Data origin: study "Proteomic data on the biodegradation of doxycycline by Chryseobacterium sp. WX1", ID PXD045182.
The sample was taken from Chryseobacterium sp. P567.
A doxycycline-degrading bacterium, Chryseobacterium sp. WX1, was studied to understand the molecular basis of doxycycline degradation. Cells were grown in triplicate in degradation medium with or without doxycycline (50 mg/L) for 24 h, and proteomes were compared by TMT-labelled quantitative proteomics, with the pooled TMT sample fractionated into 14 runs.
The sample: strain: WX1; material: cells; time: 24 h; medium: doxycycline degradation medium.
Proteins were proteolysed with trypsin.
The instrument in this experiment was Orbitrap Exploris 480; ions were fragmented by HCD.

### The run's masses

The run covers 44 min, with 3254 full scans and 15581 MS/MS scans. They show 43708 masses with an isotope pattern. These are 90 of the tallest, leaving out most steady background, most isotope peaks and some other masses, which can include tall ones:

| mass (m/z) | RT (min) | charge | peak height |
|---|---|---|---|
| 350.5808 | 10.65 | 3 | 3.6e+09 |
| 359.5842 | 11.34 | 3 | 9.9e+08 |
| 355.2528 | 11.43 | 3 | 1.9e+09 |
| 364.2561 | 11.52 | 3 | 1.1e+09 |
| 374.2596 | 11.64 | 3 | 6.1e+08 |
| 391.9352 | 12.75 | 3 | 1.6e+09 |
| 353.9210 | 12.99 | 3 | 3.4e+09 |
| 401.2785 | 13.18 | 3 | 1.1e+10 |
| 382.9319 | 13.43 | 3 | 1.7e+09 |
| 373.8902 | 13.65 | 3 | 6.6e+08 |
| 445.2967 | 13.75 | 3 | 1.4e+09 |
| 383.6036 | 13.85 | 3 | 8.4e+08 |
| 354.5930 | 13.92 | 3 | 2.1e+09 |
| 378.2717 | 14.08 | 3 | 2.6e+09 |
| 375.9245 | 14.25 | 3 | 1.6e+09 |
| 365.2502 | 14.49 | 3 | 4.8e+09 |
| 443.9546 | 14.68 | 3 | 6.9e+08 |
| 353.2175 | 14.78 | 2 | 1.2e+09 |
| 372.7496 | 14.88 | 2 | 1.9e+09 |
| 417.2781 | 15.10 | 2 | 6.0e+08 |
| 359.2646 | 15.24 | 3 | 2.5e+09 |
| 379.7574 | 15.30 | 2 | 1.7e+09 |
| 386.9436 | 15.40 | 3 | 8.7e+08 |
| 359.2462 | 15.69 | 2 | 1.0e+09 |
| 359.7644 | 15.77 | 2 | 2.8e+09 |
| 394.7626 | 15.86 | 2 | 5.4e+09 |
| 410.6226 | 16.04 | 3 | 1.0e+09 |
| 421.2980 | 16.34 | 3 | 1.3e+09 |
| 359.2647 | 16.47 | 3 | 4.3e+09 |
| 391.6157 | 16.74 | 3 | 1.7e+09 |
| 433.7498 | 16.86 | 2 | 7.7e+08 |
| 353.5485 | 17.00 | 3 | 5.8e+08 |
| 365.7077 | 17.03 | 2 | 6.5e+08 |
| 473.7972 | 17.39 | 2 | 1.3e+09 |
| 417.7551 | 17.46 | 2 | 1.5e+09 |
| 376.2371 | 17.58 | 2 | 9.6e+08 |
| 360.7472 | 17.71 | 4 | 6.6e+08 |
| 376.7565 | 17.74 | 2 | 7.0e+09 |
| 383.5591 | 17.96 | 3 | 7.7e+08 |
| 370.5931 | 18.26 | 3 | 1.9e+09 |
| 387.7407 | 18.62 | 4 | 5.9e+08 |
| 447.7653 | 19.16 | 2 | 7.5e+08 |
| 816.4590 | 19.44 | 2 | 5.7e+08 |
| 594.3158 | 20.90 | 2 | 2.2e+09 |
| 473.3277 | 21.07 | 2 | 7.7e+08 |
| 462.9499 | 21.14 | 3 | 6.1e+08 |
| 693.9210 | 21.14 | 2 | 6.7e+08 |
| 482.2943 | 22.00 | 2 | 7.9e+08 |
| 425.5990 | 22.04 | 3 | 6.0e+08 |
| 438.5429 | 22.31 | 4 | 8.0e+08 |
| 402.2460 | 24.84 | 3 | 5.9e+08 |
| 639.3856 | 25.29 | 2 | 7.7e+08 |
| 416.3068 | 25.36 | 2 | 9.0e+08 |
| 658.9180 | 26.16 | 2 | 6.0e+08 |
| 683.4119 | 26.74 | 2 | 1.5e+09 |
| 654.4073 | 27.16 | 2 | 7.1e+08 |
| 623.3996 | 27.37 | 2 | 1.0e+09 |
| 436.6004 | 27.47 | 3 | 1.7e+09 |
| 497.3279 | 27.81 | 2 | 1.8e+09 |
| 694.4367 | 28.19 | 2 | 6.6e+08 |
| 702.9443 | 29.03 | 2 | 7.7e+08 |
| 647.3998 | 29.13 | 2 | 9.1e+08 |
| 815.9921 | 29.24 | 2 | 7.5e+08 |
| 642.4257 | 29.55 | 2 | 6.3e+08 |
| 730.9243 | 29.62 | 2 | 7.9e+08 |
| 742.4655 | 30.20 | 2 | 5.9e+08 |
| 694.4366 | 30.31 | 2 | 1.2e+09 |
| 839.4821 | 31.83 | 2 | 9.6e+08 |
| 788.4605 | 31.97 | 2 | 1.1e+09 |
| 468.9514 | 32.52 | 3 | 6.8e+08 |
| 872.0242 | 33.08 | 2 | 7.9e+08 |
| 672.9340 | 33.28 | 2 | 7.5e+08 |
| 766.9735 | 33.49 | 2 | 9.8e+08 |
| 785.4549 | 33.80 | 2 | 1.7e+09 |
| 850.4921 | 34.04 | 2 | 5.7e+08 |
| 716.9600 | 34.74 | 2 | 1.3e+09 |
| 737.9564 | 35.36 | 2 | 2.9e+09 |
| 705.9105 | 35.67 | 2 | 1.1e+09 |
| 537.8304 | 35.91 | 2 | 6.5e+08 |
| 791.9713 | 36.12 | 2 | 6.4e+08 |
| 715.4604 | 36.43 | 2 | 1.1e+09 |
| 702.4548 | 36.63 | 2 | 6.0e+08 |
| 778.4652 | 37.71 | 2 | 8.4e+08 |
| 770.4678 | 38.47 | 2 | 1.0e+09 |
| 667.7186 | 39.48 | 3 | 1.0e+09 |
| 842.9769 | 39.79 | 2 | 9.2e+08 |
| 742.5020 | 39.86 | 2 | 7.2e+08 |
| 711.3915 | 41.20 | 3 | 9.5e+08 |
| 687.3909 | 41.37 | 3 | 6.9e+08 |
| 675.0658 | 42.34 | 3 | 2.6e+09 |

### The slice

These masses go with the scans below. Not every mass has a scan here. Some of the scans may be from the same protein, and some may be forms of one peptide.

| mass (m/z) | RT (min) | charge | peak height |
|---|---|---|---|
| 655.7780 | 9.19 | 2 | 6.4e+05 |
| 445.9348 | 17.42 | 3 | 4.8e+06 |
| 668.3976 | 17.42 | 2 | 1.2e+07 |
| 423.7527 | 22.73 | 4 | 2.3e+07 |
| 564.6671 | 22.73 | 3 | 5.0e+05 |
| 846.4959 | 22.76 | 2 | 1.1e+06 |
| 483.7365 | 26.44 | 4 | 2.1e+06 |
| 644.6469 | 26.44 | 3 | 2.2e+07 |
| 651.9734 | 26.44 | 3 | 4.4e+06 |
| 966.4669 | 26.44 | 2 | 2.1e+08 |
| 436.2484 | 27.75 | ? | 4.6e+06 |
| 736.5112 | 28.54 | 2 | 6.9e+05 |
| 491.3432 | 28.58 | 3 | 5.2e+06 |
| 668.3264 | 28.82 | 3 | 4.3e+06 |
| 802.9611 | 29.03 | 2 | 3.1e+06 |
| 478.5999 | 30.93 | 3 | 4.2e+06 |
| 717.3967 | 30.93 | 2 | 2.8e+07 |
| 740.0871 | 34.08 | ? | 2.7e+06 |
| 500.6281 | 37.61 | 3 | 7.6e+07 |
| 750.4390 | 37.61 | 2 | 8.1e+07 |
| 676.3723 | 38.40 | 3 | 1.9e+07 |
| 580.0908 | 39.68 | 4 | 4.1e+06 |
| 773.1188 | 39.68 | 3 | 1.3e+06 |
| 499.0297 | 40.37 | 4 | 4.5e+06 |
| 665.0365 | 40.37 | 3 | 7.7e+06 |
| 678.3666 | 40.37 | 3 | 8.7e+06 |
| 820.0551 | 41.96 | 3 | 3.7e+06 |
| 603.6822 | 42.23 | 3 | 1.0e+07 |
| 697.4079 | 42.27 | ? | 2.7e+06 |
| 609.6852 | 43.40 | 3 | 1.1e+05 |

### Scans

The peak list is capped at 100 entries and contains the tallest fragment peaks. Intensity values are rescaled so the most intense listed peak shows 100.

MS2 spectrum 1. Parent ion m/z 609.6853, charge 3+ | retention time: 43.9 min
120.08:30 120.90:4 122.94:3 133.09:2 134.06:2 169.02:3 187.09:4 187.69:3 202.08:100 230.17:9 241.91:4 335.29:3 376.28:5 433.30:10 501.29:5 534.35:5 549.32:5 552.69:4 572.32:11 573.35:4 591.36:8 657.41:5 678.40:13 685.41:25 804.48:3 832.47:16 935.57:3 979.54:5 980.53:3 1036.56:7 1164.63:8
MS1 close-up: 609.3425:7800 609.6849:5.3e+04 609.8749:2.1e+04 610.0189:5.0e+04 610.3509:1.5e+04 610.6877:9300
Peak annotations: [(376.28, "y1"), (433.30, "y2"), (534.35, "y3"), (591.36, "y4"), (678.40, "y5"), (501.29, "b3"), (572.32, "b4"), (685.41, "b5"), (832.47, "b6"), (979.54, "b7"), (1036.56, "b8"), (573.35, "y4-H2O"), (657.41, "a5"), (804.48, "a6"), (120.08, "imm. F"), (230.17, "tag ion")]
Possible identities:
1. (+229.16)-GDVALFFGLSGTGK(+229.16) (0.99)

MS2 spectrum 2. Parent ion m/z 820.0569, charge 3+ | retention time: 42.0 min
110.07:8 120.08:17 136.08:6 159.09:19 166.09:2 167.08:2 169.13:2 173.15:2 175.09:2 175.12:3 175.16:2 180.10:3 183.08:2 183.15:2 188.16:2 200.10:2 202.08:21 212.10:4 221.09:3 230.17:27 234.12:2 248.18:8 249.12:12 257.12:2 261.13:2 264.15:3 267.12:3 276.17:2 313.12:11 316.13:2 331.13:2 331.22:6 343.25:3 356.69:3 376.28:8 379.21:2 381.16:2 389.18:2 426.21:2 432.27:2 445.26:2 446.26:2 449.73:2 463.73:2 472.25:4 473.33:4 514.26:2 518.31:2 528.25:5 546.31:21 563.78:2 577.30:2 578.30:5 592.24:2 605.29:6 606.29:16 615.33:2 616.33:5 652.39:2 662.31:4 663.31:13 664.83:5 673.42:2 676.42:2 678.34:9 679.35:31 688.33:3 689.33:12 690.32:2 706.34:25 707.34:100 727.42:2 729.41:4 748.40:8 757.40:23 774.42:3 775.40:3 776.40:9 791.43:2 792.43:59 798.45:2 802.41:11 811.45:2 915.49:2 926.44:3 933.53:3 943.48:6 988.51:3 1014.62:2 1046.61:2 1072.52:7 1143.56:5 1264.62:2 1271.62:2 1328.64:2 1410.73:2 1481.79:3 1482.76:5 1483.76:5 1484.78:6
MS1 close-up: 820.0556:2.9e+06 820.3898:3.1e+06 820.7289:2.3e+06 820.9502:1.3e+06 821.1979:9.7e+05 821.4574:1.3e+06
Peak annotations: [(166.09, "y1"), (313.12, "y2"), (426.21, "y3"), (331.22, "b1"), (432.27, "b2"), (546.31, "b3"), (757.40, "b5"), (943.48, "b6"), (1072.52, "b7"), (1143.56, "b8"), (1271.62, "b9"), (1328.64, "b10"), (249.12, "y2-CH4SO"), (518.31, "a3"), (729.41, "a5"), (915.49, "a6"), (120.08, "imm. F"), (159.09, "imm. W"), (230.17, "tag ion")]
Possible identities:
1. (+229.16)-TTNPNWEAQGLNSENFIM(+15.99)F (0.99)

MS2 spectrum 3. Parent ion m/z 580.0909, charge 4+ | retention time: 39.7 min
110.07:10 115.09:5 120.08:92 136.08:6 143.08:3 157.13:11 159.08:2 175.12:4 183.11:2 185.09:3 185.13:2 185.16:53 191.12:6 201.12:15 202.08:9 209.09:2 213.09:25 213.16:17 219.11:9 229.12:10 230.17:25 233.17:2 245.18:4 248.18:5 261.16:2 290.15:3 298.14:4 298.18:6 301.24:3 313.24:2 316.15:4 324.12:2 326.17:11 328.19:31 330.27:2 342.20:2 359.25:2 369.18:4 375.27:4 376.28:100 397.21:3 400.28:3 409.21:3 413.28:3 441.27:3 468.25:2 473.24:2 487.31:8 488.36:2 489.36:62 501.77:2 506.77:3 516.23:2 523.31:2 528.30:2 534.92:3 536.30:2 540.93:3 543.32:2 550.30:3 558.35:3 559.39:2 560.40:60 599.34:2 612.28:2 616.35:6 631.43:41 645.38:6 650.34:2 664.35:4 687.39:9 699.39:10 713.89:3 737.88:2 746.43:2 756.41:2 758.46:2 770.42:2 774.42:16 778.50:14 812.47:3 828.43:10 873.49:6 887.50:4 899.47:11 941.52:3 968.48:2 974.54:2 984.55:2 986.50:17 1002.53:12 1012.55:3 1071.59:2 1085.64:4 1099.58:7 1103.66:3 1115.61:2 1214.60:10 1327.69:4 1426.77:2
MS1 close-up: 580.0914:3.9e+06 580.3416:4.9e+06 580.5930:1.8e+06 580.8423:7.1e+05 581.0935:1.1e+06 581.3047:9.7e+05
Peak annotations: [(376.28, "y1"), (489.36, "y2"), (245.18, "y2²⁺"), (560.40, "y3"), (631.43, "y4"), (778.50, "y5"), (1103.66, "y8"), (213.16, "b2"), (328.19, "b3"), (441.27, "b4"), (528.30, "b5"), (599.34, "b6"), (1085.64, "b8"), (543.32, "b8²⁺"), (1426.77, "b11"), (713.89, "b11²⁺"), (770.42, "b12²⁺"), (359.25, "y1-NH3"), (185.16, "a2"), (413.28, "a4"), (115.09, "internal-AA-CO"), (143.08, "internal-AA"), (157.13, "internal-AI-CO"), (159.08, "internal-SA"), (183.11, "internal-LS-H2O"), (185.09, "internal-PD-CO"), (185.13, "internal-AI"), (191.12, "internal-FA-CO"), (201.12, "internal-LS"), (213.09, "internal-PD"), (219.11, "internal-FA"), (229.12, "internal-ID"), (233.17, "internal-IF-CO"), (261.16, "internal-IF"), (290.15, "internal-FAA"), (298.14, "internal-DLS-H2O"), (316.15, "internal-DLS"), (326.17, "internal-PDI"), (342.20, "internal-IDL"), (473.24, "internal-PDIF"), (487.31, "internal-EK(+229.16)"), (558.35, "internal-AEK(+229.16)"), (616.35, "internal-EK(+229.16)E"), (645.38, "internal-SAEK(+229.16)"), (687.39, "internal-AEK(+229.16)E"), (699.39, "internal-K(+229.16)EPD"), (120.08, "imm. F"), (230.17, "tag ion")]
Possible identities:
1. VIDLSAEK(+229.16)EPDIFAAIK(+229.16) (0.99)

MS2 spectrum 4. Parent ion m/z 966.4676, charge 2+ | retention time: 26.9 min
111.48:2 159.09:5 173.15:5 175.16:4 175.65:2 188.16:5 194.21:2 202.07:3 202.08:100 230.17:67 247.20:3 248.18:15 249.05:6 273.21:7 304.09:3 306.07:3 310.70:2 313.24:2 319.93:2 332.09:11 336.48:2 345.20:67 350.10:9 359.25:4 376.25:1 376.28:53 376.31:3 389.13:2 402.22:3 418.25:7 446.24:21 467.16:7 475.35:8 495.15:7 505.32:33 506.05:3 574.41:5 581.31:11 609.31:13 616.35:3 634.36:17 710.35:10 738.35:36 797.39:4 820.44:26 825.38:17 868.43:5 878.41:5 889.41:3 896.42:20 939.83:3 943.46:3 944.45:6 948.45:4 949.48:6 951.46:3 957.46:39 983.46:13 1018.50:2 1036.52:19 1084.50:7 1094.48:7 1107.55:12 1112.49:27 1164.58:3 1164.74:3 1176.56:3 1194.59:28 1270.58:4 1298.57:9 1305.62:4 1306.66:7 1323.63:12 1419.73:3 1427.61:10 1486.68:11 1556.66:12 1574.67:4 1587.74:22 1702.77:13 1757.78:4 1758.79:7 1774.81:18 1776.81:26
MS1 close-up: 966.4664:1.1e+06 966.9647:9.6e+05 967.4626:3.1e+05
Peak annotations: [(376.28, "y1"), (505.32, "y2"), (634.36, "y3"), (820.44, "y4"), (949.48, "y5"), (1036.52, "y6"), (1107.55, "y7"), (1194.59, "y8"), (1323.63, "y9"), (1486.68, "y10"), (1587.74, "y11"), (345.20, "b1"), (446.24, "b2"), (609.31, "b3"), (738.35, "b4"), (825.38, "b5"), (896.42, "b6"), (983.46, "b7"), (1112.49, "b8"), (1298.57, "b9"), (1427.61, "b10"), (1556.66, "b11"), (359.25, "y1-NH3"), (616.35, "y3-H2O"), (1018.50, "y6-H2O"), (1176.56, "y8-H2O"), (1305.62, "y9-H2O"), (878.41, "b6-H2O"), (1094.48, "b8-H2O"), (418.25, "a2"), (581.31, "a3"), (797.39, "a5"), (868.43, "a6"), (1084.50, "a8"), (1270.58, "a9"), (957.46, "prec-H2O²⁺"), (159.09, "imm. W"), (230.17, "tag ion")]
Possible identities:
1. (+229.16)-DTYESASEWEEK(+229.16) (0.99)

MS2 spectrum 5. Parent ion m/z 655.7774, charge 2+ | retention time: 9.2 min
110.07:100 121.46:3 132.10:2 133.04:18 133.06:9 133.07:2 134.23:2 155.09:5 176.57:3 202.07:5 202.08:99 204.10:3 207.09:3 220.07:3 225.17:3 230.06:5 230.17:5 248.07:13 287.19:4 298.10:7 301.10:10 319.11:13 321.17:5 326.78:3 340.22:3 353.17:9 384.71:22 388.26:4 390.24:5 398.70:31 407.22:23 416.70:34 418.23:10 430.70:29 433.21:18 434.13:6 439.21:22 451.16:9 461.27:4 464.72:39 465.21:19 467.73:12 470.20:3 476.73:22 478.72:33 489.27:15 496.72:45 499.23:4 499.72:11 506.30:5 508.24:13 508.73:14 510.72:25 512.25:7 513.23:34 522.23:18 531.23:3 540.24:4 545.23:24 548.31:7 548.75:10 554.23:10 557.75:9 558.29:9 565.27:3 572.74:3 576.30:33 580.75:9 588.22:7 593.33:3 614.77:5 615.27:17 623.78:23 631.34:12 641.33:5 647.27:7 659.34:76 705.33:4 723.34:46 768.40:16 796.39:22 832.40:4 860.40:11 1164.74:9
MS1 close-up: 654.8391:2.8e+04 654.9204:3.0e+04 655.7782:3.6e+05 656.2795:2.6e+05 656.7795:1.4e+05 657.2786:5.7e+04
Peak annotations: [(133.06, "y1"), (204.10, "y2"), (451.16, "y4"), (588.22, "y5"), (287.19, "b1"), (418.23, "b2"), (489.27, "b3"), (576.30, "b4"), (723.34, "b5"), (860.40, "b6"), (430.70, "b6²⁺"), (510.72, "b7²⁺"), (554.23, "b8²⁺"), (434.13, "y4-NH3"), (558.29, "b4-H2O"), (659.34, "b5-CH4SO"), (705.33, "b5-H2O"), (796.39, "b6-CH4SO"), (545.23, "b8-H2O²⁺"), (580.75, "b9-H2O²⁺"), (390.24, "a2"), (461.27, "a3"), (548.31, "a4"), (832.40, "a6"), (623.78, "prec-CH4SO²⁺"), (647.27, "prec-NH3²⁺"), (301.10, "internal-C(+57.02)SA-H2O"), (319.11, "internal-C(+57.02)SA"), (110.07, "imm. H"), (133.04, "imm. C(cam)"), (230.17, "tag ion")]
Possible identities:
1. (+229.16)-GMASM(+15.99)HC(+57.02)SAN (0.99)

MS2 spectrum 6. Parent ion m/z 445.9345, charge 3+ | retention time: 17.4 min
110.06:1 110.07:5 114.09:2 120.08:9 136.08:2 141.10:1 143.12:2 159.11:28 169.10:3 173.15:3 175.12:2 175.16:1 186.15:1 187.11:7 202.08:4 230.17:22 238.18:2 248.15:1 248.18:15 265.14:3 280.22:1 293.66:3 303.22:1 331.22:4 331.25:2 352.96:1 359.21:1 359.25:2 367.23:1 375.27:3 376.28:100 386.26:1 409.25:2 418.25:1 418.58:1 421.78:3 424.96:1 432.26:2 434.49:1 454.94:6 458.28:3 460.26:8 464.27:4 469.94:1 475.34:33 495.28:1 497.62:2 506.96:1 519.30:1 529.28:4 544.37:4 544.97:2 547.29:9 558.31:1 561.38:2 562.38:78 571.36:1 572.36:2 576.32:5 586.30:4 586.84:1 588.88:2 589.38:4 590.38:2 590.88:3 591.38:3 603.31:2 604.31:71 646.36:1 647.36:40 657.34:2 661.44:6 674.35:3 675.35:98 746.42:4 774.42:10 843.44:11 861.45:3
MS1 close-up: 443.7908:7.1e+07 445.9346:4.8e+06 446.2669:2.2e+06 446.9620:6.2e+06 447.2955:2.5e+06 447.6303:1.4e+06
Peak annotations: [(376.28, "y1"), (475.34, "y2"), (238.18, "y2²⁺"), (562.38, "y3"), (661.44, "y4"), (331.22, "b1"), (460.26, "b2"), (547.29, "b3"), (604.31, "b4"), (675.35, "b5"), (774.42, "b6"), (861.45, "b7"), (359.25, "y1-NH3"), (544.37, "y3-H2O"), (529.28, "b3-H2O"), (586.30, "b4-H2O"), (657.34, "b5-H2O"), (843.44, "b7-H2O"), (303.22, "a1"), (432.26, "a2"), (519.30, "a3"), (576.32, "a4"), (647.36, "a5"), (746.42, "a6"), (159.11, "internal-VS-CO"), (169.10, "internal-VS-H2O"), (187.11, "internal-VS"), (230.17, "tag ion")]
Possible identities:
1. (+229.16)-TESGAVSVK(+229.16) (0.99)

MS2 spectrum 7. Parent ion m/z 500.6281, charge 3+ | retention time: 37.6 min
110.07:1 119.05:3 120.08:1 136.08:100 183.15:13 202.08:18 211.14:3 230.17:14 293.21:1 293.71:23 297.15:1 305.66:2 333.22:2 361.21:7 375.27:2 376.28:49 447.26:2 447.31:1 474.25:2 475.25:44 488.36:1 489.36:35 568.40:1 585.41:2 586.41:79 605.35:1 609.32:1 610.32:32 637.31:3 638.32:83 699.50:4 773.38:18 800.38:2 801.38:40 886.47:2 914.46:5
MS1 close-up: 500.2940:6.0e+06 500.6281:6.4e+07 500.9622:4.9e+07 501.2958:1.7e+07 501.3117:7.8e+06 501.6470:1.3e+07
Peak annotations: [(376.28, "y1"), (489.36, "y2"), (586.41, "y3"), (293.71, "y3²⁺"), (699.50, "y4"), (361.21, "b1"), (475.25, "b2"), (638.32, "b3"), (801.38, "b4"), (914.46, "b5"), (568.40, "y3-H2O"), (333.22, "a1"), (447.26, "a2"), (610.32, "a3"), (773.38, "a4"), (886.47, "a5"), (183.15, "internal-LP-CO"), (211.14, "internal-LP"), (136.08, "imm. Y"), (230.17, "tag ion")]
Possible identities:
1. (+229.16)-MNYYLPLK(+229.16) (0.99)

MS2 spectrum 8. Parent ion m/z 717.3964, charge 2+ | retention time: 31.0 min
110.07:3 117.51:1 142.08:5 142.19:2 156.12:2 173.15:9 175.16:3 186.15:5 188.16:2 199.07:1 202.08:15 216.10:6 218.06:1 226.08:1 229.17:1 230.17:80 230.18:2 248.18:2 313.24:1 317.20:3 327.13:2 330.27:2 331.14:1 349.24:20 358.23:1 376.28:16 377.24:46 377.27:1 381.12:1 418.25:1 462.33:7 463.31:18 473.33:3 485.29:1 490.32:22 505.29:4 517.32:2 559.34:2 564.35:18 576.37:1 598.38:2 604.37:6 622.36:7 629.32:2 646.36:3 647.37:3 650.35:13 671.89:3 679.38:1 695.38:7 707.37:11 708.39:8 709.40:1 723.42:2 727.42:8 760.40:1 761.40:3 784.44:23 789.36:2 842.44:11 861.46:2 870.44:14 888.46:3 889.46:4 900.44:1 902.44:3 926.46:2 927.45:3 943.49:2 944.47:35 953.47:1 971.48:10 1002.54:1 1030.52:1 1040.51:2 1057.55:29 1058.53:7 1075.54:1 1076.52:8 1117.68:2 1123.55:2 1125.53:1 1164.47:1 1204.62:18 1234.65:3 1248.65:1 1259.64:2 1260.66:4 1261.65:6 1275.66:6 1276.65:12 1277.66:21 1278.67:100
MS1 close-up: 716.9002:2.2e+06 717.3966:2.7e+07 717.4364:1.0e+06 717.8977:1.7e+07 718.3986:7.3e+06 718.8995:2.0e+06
Peak annotations: [(376.28, "y1"), (463.31, "y2"), (564.35, "y3"), (727.42, "y4"), (784.44, "y5"), (944.47, "y6"), (1057.55, "y7"), (377.24, "b1"), (490.32, "b2"), (650.35, "b3"), (707.37, "b4"), (870.44, "b5"), (971.48, "b6"), (709.40, "y4-H2O"), (926.46, "y6-H2O"), (927.45, "y6-NH3"), (953.47, "b6-H2O"), (1040.51, "b7-H2O"), (349.24, "a1"), (462.33, "a2"), (622.36, "a3"), (679.38, "a4"), (842.44, "a5"), (943.49, "a6"), (708.39, "prec-H2O²⁺"), (218.06, "internal-C(+57.02)G"), (331.14, "internal-LC(+57.02)G"), (381.12, "internal-C(+57.02)GY"), (230.17, "tag ion")]
Possible identities:
1. (+229.16)-FLC(+57.02)GYTSK(+229.16) (0.99)

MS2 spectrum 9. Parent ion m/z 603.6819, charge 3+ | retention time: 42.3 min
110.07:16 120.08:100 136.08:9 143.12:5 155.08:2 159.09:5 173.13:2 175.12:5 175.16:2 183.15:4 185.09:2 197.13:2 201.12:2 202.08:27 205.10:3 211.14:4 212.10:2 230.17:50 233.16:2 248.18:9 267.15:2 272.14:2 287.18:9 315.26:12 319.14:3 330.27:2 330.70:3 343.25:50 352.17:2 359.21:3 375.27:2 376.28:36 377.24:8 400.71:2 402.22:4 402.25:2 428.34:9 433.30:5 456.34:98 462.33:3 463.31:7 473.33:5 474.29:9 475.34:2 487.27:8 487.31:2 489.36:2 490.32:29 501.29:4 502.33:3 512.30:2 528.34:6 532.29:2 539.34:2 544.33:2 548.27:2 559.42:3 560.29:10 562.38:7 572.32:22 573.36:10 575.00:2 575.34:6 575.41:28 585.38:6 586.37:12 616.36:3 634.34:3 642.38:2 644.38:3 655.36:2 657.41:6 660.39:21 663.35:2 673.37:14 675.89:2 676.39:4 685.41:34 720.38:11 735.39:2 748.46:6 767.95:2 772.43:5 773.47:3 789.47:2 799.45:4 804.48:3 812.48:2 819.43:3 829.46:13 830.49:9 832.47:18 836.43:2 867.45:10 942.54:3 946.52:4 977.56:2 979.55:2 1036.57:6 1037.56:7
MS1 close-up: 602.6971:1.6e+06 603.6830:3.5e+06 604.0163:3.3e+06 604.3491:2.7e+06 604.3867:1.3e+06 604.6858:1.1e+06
Compared with scan 1, the neutral mass is about 18.01 Da lighter. The peaks in common include that scan's b3, b4, b5, b6, b7, b8, y1 and y2. Moved by the same mass: scan 1's y4 to 573.36, y5 to 660.39.
Peak annotations: [(376.28, "y1"), (433.30, "y2"), (573.36, "y4"), (287.18, "y4²⁺"), (660.39, "y5"), (330.70, "y5²⁺"), (773.47, "y6"), (830.49, "y7"), (977.56, "y8"), (402.22, "b2"), (501.29, "b3"), (572.32, "b4"), (685.41, "b5"), (832.47, "b6"), (979.55, "b7"), (1036.57, "b8"), (642.38, "y5-H2O"), (812.48, "y7-H2O"), (544.33, "a4"), (657.41, "a5"), (352.17, "internal-FFG"), (120.08, "imm. F"), (230.17, "tag ion")]
Possible identities:
1. (+229.16)-GDVALFFGLSGT(-18.01)GK(+229.16) (0.80)
2. (+229.16)-GDVALFFGLS(-18.01)GTGK(+229.16) (0.05)

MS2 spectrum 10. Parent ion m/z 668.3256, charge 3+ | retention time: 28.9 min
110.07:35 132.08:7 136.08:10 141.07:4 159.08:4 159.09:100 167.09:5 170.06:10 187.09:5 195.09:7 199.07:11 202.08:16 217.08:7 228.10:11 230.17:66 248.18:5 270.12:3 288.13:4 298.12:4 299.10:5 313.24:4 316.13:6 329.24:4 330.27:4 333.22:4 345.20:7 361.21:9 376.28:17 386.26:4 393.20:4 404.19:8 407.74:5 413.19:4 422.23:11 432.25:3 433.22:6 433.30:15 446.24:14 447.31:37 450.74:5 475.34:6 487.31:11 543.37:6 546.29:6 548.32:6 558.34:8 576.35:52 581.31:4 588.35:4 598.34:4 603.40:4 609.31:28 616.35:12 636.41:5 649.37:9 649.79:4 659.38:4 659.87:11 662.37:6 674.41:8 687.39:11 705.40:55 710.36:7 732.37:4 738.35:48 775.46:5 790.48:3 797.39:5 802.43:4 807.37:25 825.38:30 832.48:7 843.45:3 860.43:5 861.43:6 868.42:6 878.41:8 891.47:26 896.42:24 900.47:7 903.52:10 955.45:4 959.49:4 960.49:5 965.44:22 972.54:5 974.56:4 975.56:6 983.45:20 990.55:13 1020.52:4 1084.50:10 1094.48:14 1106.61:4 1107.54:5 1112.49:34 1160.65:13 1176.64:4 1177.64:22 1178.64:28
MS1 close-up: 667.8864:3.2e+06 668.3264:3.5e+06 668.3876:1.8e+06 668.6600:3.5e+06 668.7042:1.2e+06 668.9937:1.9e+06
Relative to scan 4, this peptide measures about 71.03 Da heavier. Shared peaks include scan 4's b1, b2, b3, b4, b5, b6, b7 and b8. Shifted by that mass: scan 4's y1 to 447.31 (y2 here), y2 to 576.35 (y3 here), y3 to 705.40 (y4 here), y4 to 891.47 (y5 here), y5 to 1020.52 (y6 here).
Peak annotations: [(447.31, "y2"), (576.35, "y3"), (705.40, "y4"), (891.47, "y5"), (1020.52, "y6"), (1107.54, "y7"), (345.20, "b1"), (446.24, "b2"), (609.31, "b3"), (738.35, "b4"), (825.38, "b5"), (896.42, "b6"), (983.45, "b7"), (1112.49, "b8"), (558.34, "y3-H2O"), (687.39, "y4-H2O"), (807.37, "b5-H2O"), (878.41, "b6-H2O"), (965.44, "b7-H2O"), (1094.48, "b8-H2O"), (581.31, "a3"), (710.36, "a4"), (797.39, "a5"), (868.42, "a6"), (955.45, "a7"), (1084.50, "a8"), (141.07, "internal-SA-H2O"), (159.08, "internal-SA"), (199.07, "internal-ES-H2O"), (217.08, "internal-ES"), (288.13, "internal-EW-CO"), (298.12, "internal-EW-H2O"), (316.13, "internal-EW"), (487.31, "internal-EK(+229.16)"), (598.34, "internal-EEK(+229.16)-H2O"), (616.35, "internal-EEK(+229.16)"), (802.43, "internal-WEEK(+229.16)"), (136.08, "imm. Y"), (159.09, "imm. W"), (230.17, "tag ion")]
Possible identities:
1. (+229.16)-DTYESASEWEEK(+229.16)A (0.99)

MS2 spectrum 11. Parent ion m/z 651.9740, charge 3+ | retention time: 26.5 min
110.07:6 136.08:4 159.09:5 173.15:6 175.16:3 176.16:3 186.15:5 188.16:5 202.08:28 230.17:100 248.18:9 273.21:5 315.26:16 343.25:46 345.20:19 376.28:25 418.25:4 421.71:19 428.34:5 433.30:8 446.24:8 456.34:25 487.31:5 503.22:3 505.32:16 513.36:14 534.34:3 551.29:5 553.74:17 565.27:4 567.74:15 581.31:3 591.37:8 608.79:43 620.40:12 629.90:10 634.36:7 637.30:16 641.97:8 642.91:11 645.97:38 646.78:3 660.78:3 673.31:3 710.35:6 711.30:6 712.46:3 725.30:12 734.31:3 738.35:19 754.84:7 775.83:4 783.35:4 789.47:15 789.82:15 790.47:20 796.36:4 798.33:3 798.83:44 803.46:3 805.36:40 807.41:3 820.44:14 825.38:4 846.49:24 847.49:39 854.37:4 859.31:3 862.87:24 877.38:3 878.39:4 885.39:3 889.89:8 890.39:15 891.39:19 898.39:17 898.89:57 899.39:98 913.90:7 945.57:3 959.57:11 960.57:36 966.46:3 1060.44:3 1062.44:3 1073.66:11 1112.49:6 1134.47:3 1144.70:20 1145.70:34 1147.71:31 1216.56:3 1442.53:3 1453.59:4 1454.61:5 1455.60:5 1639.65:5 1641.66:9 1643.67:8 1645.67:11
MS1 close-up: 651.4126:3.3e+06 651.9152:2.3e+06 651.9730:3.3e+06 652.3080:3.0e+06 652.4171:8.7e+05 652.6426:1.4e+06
Against scan 4, this peptide measures about 21.98 Da heavier. Recurring here: scan 4's b1, b2, b4, b5, y1, y2, y3 and y4. Moved by the same mass: scan 4's b8 to 1134.47, y8 to 1216.56.
Peak annotations: [(376.28, "y1"), (505.32, "y2"), (634.36, "y3"), (820.44, "y4"), (565.27, "y7²⁺"), (1216.56, "y8"), (608.79, "y8²⁺"), (673.31, "y9²⁺"), (754.84, "y10²⁺"), (805.36, "y11²⁺"), (345.20, "b1"), (446.24, "b2"), (738.35, "b4"), (825.38, "b5"), (1134.47, "b8"), (487.31, "y2-H2O"), (796.36, "y11-H2O²⁺"), (418.25, "a2"), (581.31, "a3"), (710.35, "a4"), (645.97, "prec-H2O³⁺"), (136.08, "imm. Y"), (159.09, "imm. W"), (230.17, "tag ion")]
Possible identities:
1. (+229.16)-DTYESASEWEEK(+229.16) with a sodium ion in place of a proton (+21.982 Da) (unlocalised) (0.90)

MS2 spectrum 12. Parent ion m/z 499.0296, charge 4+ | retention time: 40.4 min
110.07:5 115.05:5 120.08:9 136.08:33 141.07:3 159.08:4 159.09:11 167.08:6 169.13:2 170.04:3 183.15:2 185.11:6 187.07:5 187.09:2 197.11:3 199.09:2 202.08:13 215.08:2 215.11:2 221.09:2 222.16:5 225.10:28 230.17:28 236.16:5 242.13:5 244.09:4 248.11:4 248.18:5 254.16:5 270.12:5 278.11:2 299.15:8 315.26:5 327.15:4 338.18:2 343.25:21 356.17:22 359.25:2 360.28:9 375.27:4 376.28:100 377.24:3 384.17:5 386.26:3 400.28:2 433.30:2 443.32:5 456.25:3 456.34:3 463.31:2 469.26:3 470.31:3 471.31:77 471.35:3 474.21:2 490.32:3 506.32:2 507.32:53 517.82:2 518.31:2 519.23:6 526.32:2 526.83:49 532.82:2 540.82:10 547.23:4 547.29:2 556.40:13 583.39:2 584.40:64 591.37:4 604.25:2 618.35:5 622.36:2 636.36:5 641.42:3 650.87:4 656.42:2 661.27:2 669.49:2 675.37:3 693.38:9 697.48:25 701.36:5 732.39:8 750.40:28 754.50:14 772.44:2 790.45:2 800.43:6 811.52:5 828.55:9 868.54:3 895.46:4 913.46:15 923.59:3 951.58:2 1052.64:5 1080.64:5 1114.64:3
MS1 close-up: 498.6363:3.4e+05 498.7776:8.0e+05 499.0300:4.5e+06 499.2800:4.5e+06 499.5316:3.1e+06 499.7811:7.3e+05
Peak annotations: [(376.28, "y1"), (507.32, "y2"), (254.16, "y2²⁺"), (636.36, "y3"), (693.38, "y4"), (750.40, "y5"), (913.46, "y6"), (343.25, "b1"), (471.31, "b2"), (584.40, "b3"), (697.48, "b4"), (754.50, "b5"), (811.52, "b6"), (1080.64, "b8"), (359.25, "y1-NH3"), (618.35, "y3-H2O"), (675.37, "y4-H2O"), (338.18, "y4-H2O²⁺"), (732.39, "y5-H2O"), (895.46, "y6-H2O"), (315.26, "a1"), (443.32, "a2"), (556.40, "a3"), (669.49, "a4"), (1052.64, "a8"), (115.05, "internal-GG"), (141.07, "internal-GT(-18.01)"), (159.08, "internal-GE-CO"), (187.07, "internal-GE"), (221.09, "internal-YG"), (242.13, "internal-T(-18.01)W-CO"), (244.09, "internal-GGE"), (270.12, "internal-T(-18.01)W"), (278.11, "internal-YGG"), (327.15, "internal-GT(-18.01)W"), (384.17, "internal-GGT(-18.01)W"), (136.08, "imm. Y"), (159.09, "imm. W"), (230.17, "tag ion")]
Possible identities:
1. (+229.16)-LQIIGGT(-18.01)WYGGEMK(+229.16) (0.85)

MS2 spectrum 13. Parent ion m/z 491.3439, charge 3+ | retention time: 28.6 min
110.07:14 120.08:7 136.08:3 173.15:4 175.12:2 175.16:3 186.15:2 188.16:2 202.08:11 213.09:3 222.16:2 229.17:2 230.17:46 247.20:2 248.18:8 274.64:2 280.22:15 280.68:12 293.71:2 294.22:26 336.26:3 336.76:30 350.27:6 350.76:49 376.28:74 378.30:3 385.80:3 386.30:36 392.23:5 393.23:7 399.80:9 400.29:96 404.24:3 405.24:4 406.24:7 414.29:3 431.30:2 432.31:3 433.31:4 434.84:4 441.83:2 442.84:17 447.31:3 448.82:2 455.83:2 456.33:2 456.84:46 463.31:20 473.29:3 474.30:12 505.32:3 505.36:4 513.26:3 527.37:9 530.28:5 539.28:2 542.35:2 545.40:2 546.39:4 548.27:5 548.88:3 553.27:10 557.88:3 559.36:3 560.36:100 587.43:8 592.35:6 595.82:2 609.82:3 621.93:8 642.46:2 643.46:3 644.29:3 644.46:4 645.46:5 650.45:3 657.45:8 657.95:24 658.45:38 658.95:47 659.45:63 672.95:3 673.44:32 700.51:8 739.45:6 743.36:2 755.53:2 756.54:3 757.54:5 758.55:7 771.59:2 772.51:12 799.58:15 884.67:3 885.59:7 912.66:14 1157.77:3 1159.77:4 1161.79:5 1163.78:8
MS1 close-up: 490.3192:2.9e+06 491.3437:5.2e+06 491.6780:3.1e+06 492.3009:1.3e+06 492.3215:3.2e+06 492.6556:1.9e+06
Peak annotations: [(376.28, "y1"), (463.31, "y2"), (560.36, "y3"), (280.68, "y3²⁺"), (673.44, "y4"), (772.51, "y5"), (885.59, "y6"), (587.43, "b1"), (294.22, "b1²⁺"), (700.51, "b2"), (350.76, "b2²⁺"), (799.58, "b3"), (400.29, "b3²⁺"), (912.66, "b4"), (456.84, "b4²⁺"), (505.36, "b5²⁺"), (548.88, "b6²⁺"), (542.35, "y3-H2O"), (771.59, "a3"), (884.67, "a4"), (230.17, "tag ion")]
Possible identities:
1. (+229.16)-K(+229.16)IVLPSK(+229.16) (0.99)

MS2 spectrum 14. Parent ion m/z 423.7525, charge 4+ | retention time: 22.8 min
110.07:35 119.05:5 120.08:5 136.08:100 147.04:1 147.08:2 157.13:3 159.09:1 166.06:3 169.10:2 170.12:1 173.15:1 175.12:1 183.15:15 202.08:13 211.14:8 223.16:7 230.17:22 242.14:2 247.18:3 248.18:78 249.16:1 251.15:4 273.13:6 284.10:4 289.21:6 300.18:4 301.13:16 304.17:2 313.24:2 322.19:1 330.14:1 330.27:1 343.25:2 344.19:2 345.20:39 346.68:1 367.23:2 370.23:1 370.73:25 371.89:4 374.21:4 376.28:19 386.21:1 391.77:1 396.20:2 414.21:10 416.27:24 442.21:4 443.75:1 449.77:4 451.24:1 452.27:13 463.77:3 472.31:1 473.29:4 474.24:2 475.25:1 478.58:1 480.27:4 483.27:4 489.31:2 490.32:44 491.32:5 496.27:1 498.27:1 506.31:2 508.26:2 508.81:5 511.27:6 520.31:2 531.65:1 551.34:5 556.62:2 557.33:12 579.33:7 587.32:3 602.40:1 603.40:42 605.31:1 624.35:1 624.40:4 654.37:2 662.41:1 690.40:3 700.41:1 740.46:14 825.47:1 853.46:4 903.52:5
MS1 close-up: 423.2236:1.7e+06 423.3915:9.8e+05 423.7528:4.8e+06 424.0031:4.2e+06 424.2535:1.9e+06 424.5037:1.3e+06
Peak annotations: [(376.28, "y1"), (490.32, "y2"), (603.40, "y3"), (740.46, "y4"), (370.73, "y4²⁺"), (903.52, "y5"), (452.27, "y5²⁺"), (508.81, "y6²⁺"), (557.33, "y7²⁺"), (371.89, "y7³⁺"), (416.27, "b2"), (579.33, "b3"), (472.31, "y2-H2O"), (473.29, "y2-NH3"), (443.75, "y5-NH3²⁺"), (551.34, "a3"), (183.15, "internal-PI-CO"), (211.14, "internal-PI"), (223.16, "internal-HI-CO"), (251.15, "internal-HI"), (273.13, "internal-YH-CO"), (301.13, "internal-YH"), (374.21, "internal-YPI"), (414.21, "internal-IYH"), (511.27, "internal-PIYH"), (624.35, "internal-PIYHI"), (110.07, "imm. H"), (136.08, "imm. Y"), (230.17, "tag ion")]
Possible identities:
1. (+229.16)-VSYPIYHINK(+229.16) (0.99)

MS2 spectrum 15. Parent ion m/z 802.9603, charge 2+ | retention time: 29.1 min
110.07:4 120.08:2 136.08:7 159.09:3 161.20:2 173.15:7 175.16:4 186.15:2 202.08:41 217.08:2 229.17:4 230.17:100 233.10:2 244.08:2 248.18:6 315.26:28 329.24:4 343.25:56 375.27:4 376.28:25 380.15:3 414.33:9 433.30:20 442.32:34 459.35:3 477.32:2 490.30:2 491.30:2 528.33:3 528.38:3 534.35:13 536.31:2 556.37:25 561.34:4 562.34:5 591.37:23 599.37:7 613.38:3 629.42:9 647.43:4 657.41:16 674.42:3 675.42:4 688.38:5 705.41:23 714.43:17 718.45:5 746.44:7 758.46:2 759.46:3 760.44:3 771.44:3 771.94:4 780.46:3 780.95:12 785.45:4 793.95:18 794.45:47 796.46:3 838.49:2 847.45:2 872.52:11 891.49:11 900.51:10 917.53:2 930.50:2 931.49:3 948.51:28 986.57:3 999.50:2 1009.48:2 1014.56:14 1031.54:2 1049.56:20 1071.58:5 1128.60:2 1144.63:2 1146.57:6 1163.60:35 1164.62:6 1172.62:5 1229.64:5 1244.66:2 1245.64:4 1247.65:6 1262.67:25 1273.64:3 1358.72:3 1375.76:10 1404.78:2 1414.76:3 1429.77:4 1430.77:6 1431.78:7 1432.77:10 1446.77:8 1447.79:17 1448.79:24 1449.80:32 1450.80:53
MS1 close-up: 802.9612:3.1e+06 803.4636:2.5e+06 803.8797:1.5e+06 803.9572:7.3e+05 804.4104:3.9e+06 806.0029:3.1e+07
Peak annotations: [(376.28, "y1"), (433.30, "y2"), (534.35, "y3"), (591.37, "y4"), (705.41, "y5"), (891.49, "y6"), (948.51, "y7"), (1049.56, "y8"), (1163.60, "y9"), (1262.67, "y10"), (343.25, "b1"), (442.32, "b2"), (556.37, "b3"), (657.41, "b4"), (714.43, "b5"), (900.51, "b6"), (1014.56, "b7"), (1071.58, "b8"), (1172.62, "b9"), (1229.64, "b10"), (688.38, "y5-NH3"), (930.50, "y7-H2O"), (931.49, "y7-NH3"), (1031.54, "y8-H2O"), (1146.57, "y9-NH3"), (1244.66, "y10-H2O"), (1245.64, "y10-NH3"), (315.26, "a1"), (414.33, "a2"), (528.38, "a3"), (629.42, "a4"), (872.52, "a6"), (1144.63, "a9"), (793.95, "prec-H2O²⁺"), (794.45, "prec-NH3²⁺"), (159.09, "imm. W"), (230.17, "tag ion")]
Possible identities:
1. (+229.16)-LVNTGWNGTGK(+229.16) (0.99)

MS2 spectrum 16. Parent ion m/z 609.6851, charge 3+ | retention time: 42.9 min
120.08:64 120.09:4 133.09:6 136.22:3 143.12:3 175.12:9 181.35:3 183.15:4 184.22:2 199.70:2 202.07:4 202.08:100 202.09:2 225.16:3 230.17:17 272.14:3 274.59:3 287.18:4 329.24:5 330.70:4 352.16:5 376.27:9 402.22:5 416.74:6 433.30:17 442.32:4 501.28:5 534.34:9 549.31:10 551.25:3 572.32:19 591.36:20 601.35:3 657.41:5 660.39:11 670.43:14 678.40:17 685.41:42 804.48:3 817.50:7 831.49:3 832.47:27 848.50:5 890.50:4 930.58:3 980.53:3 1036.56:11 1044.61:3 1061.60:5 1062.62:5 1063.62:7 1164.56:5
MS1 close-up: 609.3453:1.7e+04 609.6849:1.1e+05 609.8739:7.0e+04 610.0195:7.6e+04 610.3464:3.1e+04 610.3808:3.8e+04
The same precursor as scan 1. The peaks in common include scan 1's b5, b6, b8, y1, y2, y3, y4 and y5.
Peak annotations: [(376.27, "y1"), (433.30, "y2"), (534.34, "y3"), (591.36, "y4"), (678.40, "y5"), (848.50, "y7"), (402.22, "b2"), (501.28, "b3"), (572.32, "b4"), (685.41, "b5"), (832.47, "b6"), (1036.56, "b8"), (287.18, "y4-H2O²⁺"), (660.39, "y5-H2O"), (330.70, "y5-H2O²⁺"), (657.41, "a5"), (804.48, "a6"), (352.16, "internal-FFG"), (120.08, "imm. F"), (230.17, "tag ion")]
Possible identities:
1. (+229.16)-GDVALFFGLSGTGK(+229.16) (0.99)

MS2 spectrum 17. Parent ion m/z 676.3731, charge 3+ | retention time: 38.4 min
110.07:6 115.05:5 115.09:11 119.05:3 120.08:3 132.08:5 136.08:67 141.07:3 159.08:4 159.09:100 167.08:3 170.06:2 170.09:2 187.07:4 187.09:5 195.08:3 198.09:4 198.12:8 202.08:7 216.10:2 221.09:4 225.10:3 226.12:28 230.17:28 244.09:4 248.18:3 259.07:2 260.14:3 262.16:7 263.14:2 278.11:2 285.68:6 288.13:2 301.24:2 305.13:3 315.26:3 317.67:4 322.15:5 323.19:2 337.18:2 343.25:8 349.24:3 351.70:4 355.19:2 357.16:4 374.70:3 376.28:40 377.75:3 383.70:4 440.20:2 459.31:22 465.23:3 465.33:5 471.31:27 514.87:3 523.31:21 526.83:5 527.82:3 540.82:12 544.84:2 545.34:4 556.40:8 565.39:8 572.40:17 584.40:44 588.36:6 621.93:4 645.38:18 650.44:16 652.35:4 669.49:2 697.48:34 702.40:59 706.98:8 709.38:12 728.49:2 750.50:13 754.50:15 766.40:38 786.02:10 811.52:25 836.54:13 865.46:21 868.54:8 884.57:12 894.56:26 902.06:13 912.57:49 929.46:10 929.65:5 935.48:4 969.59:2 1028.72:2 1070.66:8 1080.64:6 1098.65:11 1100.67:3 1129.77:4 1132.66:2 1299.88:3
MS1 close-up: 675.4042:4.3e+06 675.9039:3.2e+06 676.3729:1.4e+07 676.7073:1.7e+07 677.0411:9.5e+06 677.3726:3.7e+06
Against scan 12, the neutral mass is about 34.01 Da heavier. The peaks in common include that scan's b1, b2, b3, b4, b5, b6 and y1.
Peak annotations: [(376.28, "y1"), (523.31, "y2"), (262.16, "y2²⁺"), (652.35, "y3"), (709.38, "y4"), (355.19, "y4²⁺"), (766.40, "y5"), (383.70, "y5²⁺"), (929.46, "y6"), (465.23, "y6²⁺"), (343.25, "b1"), (471.31, "b2"), (584.40, "b3"), (697.48, "b4"), (754.50, "b5"), (811.52, "b6"), (912.57, "b7"), (1098.65, "b8"), (459.31, "y2-CH4SO"), (588.36, "y3-CH4SO"), (317.67, "y3-H2O²⁺"), (645.38, "y4-CH4SO"), (323.19, "y4-CH4SO²⁺"), (702.40, "y5-CH4SO"), (351.70, "y5-CH4SO²⁺"), (374.70, "y5-H2O²⁺"), (865.46, "y6-CH4SO"), (894.56, "b7-H2O"), (1080.64, "b8-H2O"), (315.26, "a1"), (556.40, "a3"), (669.49, "a4"), (884.57, "a7"), (1070.66, "a8"), (115.05, "internal-GG"), (141.07, "internal-GT-H2O"), (159.08, "internal-GT"), (187.07, "internal-GE"), (198.09, "internal-GGT-H2O"), (216.10, "internal-GGT"), (221.09, "internal-YG"), (244.09, "internal-GGE"), (260.14, "internal-TW-CO"), (278.11, "internal-YGG"), (288.13, "internal-TW"), (136.08, "imm. Y"), (159.09, "imm. W"), (230.17, "tag ion")]
Possible identities:
1. (+229.16)-LQIIGGTWYGGEM(+15.99)K(+229.16) (0.99)

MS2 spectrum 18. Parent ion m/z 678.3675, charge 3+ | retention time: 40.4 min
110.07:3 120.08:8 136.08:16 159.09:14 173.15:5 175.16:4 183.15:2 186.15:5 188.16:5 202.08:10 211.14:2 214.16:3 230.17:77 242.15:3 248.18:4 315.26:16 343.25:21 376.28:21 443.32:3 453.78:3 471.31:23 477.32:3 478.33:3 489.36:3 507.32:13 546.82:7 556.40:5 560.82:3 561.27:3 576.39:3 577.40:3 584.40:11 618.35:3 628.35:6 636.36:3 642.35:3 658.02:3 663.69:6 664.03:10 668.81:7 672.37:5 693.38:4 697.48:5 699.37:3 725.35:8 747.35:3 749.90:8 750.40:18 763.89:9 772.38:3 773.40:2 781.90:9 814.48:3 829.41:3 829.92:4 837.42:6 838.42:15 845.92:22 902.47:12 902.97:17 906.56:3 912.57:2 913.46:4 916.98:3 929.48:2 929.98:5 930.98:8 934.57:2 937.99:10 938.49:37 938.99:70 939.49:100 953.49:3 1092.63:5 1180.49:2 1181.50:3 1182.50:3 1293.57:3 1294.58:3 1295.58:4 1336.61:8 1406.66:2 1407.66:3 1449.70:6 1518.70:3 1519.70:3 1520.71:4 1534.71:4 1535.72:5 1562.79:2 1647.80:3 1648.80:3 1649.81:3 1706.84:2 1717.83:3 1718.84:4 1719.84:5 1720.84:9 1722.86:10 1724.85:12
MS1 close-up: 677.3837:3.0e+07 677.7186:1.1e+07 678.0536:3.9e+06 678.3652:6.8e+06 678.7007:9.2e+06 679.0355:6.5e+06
Peak annotations: nothing assigned
Possible identities: not identified

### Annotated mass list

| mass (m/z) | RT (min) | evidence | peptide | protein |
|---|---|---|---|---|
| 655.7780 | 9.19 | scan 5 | (+229.16)-GMASM(+15.99)HC(+57.02)SAN | pckA |
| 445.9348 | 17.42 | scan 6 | (+229.16)-TESGAVSVK(+229.16) | pckA |
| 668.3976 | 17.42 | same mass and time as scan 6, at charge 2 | (+229.16)-TESGAVSVK(+229.16) | pckA |
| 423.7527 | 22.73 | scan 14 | (+229.16)-VSYPIYHINK(+229.16) | pckA |
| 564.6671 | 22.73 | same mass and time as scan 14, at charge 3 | (+229.16)-VSYPIYHINK(+229.16) | pckA |
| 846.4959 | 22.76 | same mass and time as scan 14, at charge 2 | (+229.16)-VSYPIYHINK(+229.16) | pckA |
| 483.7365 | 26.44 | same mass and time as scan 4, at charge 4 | (+229.16)-DTYESASEWEEK(+229.16) | pckA |
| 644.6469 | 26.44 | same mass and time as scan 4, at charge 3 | (+229.16)-DTYESASEWEEK(+229.16) | pckA |
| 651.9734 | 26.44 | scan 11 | (+229.16)-DTYESASEWEEK(+229.16) plus a sodium ion in place of a proton (+21.982 Da), site not determined | pckA |
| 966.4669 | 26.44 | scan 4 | (+229.16)-DTYESASEWEEK(+229.16) | pckA |
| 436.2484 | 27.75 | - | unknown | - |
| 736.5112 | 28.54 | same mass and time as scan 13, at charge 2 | (+229.16)-K(+229.16)IVLPSK(+229.16) | pckA |
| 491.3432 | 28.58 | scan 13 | (+229.16)-K(+229.16)IVLPSK(+229.16) | pckA |
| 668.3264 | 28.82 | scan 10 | (+229.16)-DTYESASEWEEK(+229.16)A | pckA |
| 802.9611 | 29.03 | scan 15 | (+229.16)-LVNTGWNGTGK(+229.16) | pckA |
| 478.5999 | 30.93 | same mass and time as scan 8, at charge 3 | (+229.16)-FLC(+57.02)GYTSK(+229.16) | pckA |
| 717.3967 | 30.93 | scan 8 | (+229.16)-FLC(+57.02)GYTSK(+229.16) | pckA |
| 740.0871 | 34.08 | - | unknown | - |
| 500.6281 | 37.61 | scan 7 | (+229.16)-MNYYLPLK(+229.16) | pckA |
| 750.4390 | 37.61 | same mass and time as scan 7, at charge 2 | (+229.16)-MNYYLPLK(+229.16) | pckA |
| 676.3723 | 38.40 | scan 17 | (+229.16)-LQIIGGTWYGGEM(+15.99)K(+229.16) | pckA |
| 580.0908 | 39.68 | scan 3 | VIDLSAEK(+229.16)EPDIFAAIK(+229.16) | pckA |
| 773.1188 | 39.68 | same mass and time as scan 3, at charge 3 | VIDLSAEK(+229.16)EPDIFAAIK(+229.16) | pckA |
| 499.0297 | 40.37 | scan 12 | (+229.16)-LQIIGGT(-18.01)WYGGEMK(+229.16) | pckA |
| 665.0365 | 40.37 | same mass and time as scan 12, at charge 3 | (+229.16)-LQIIGGT(-18.01)WYGGEMK(+229.16) | pckA |
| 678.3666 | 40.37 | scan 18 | unknown | - |
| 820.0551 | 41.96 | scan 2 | (+229.16)-TTNPNWEAQGLNSENFIM(+15.99)F | pckA |
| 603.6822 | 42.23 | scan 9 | (+229.16)-GDVALFFGLSGT(-18.01)GK(+229.16) (site uncertain) | pckA |
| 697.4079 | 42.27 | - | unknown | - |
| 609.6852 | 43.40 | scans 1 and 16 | (+229.16)-GDVALFFGLSGTGK(+229.16) | pckA |

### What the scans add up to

- Scans 1, 2, 3, 4, 5, 6, 7, 8, 9, 10, 11, 12, 13, 14, 15, 16 and 17: 13 peptides of Phosphoenolpyruvate carboxykinase (ATP) (pckA, A0A411DR61, Chryseobacterium indologenes). These scans cover residues 48-56, 170-188, 194-207, 214-231, 236-249, 284-300, 328-343, 376-383, 431-441 and 491-503 of its 538 residues.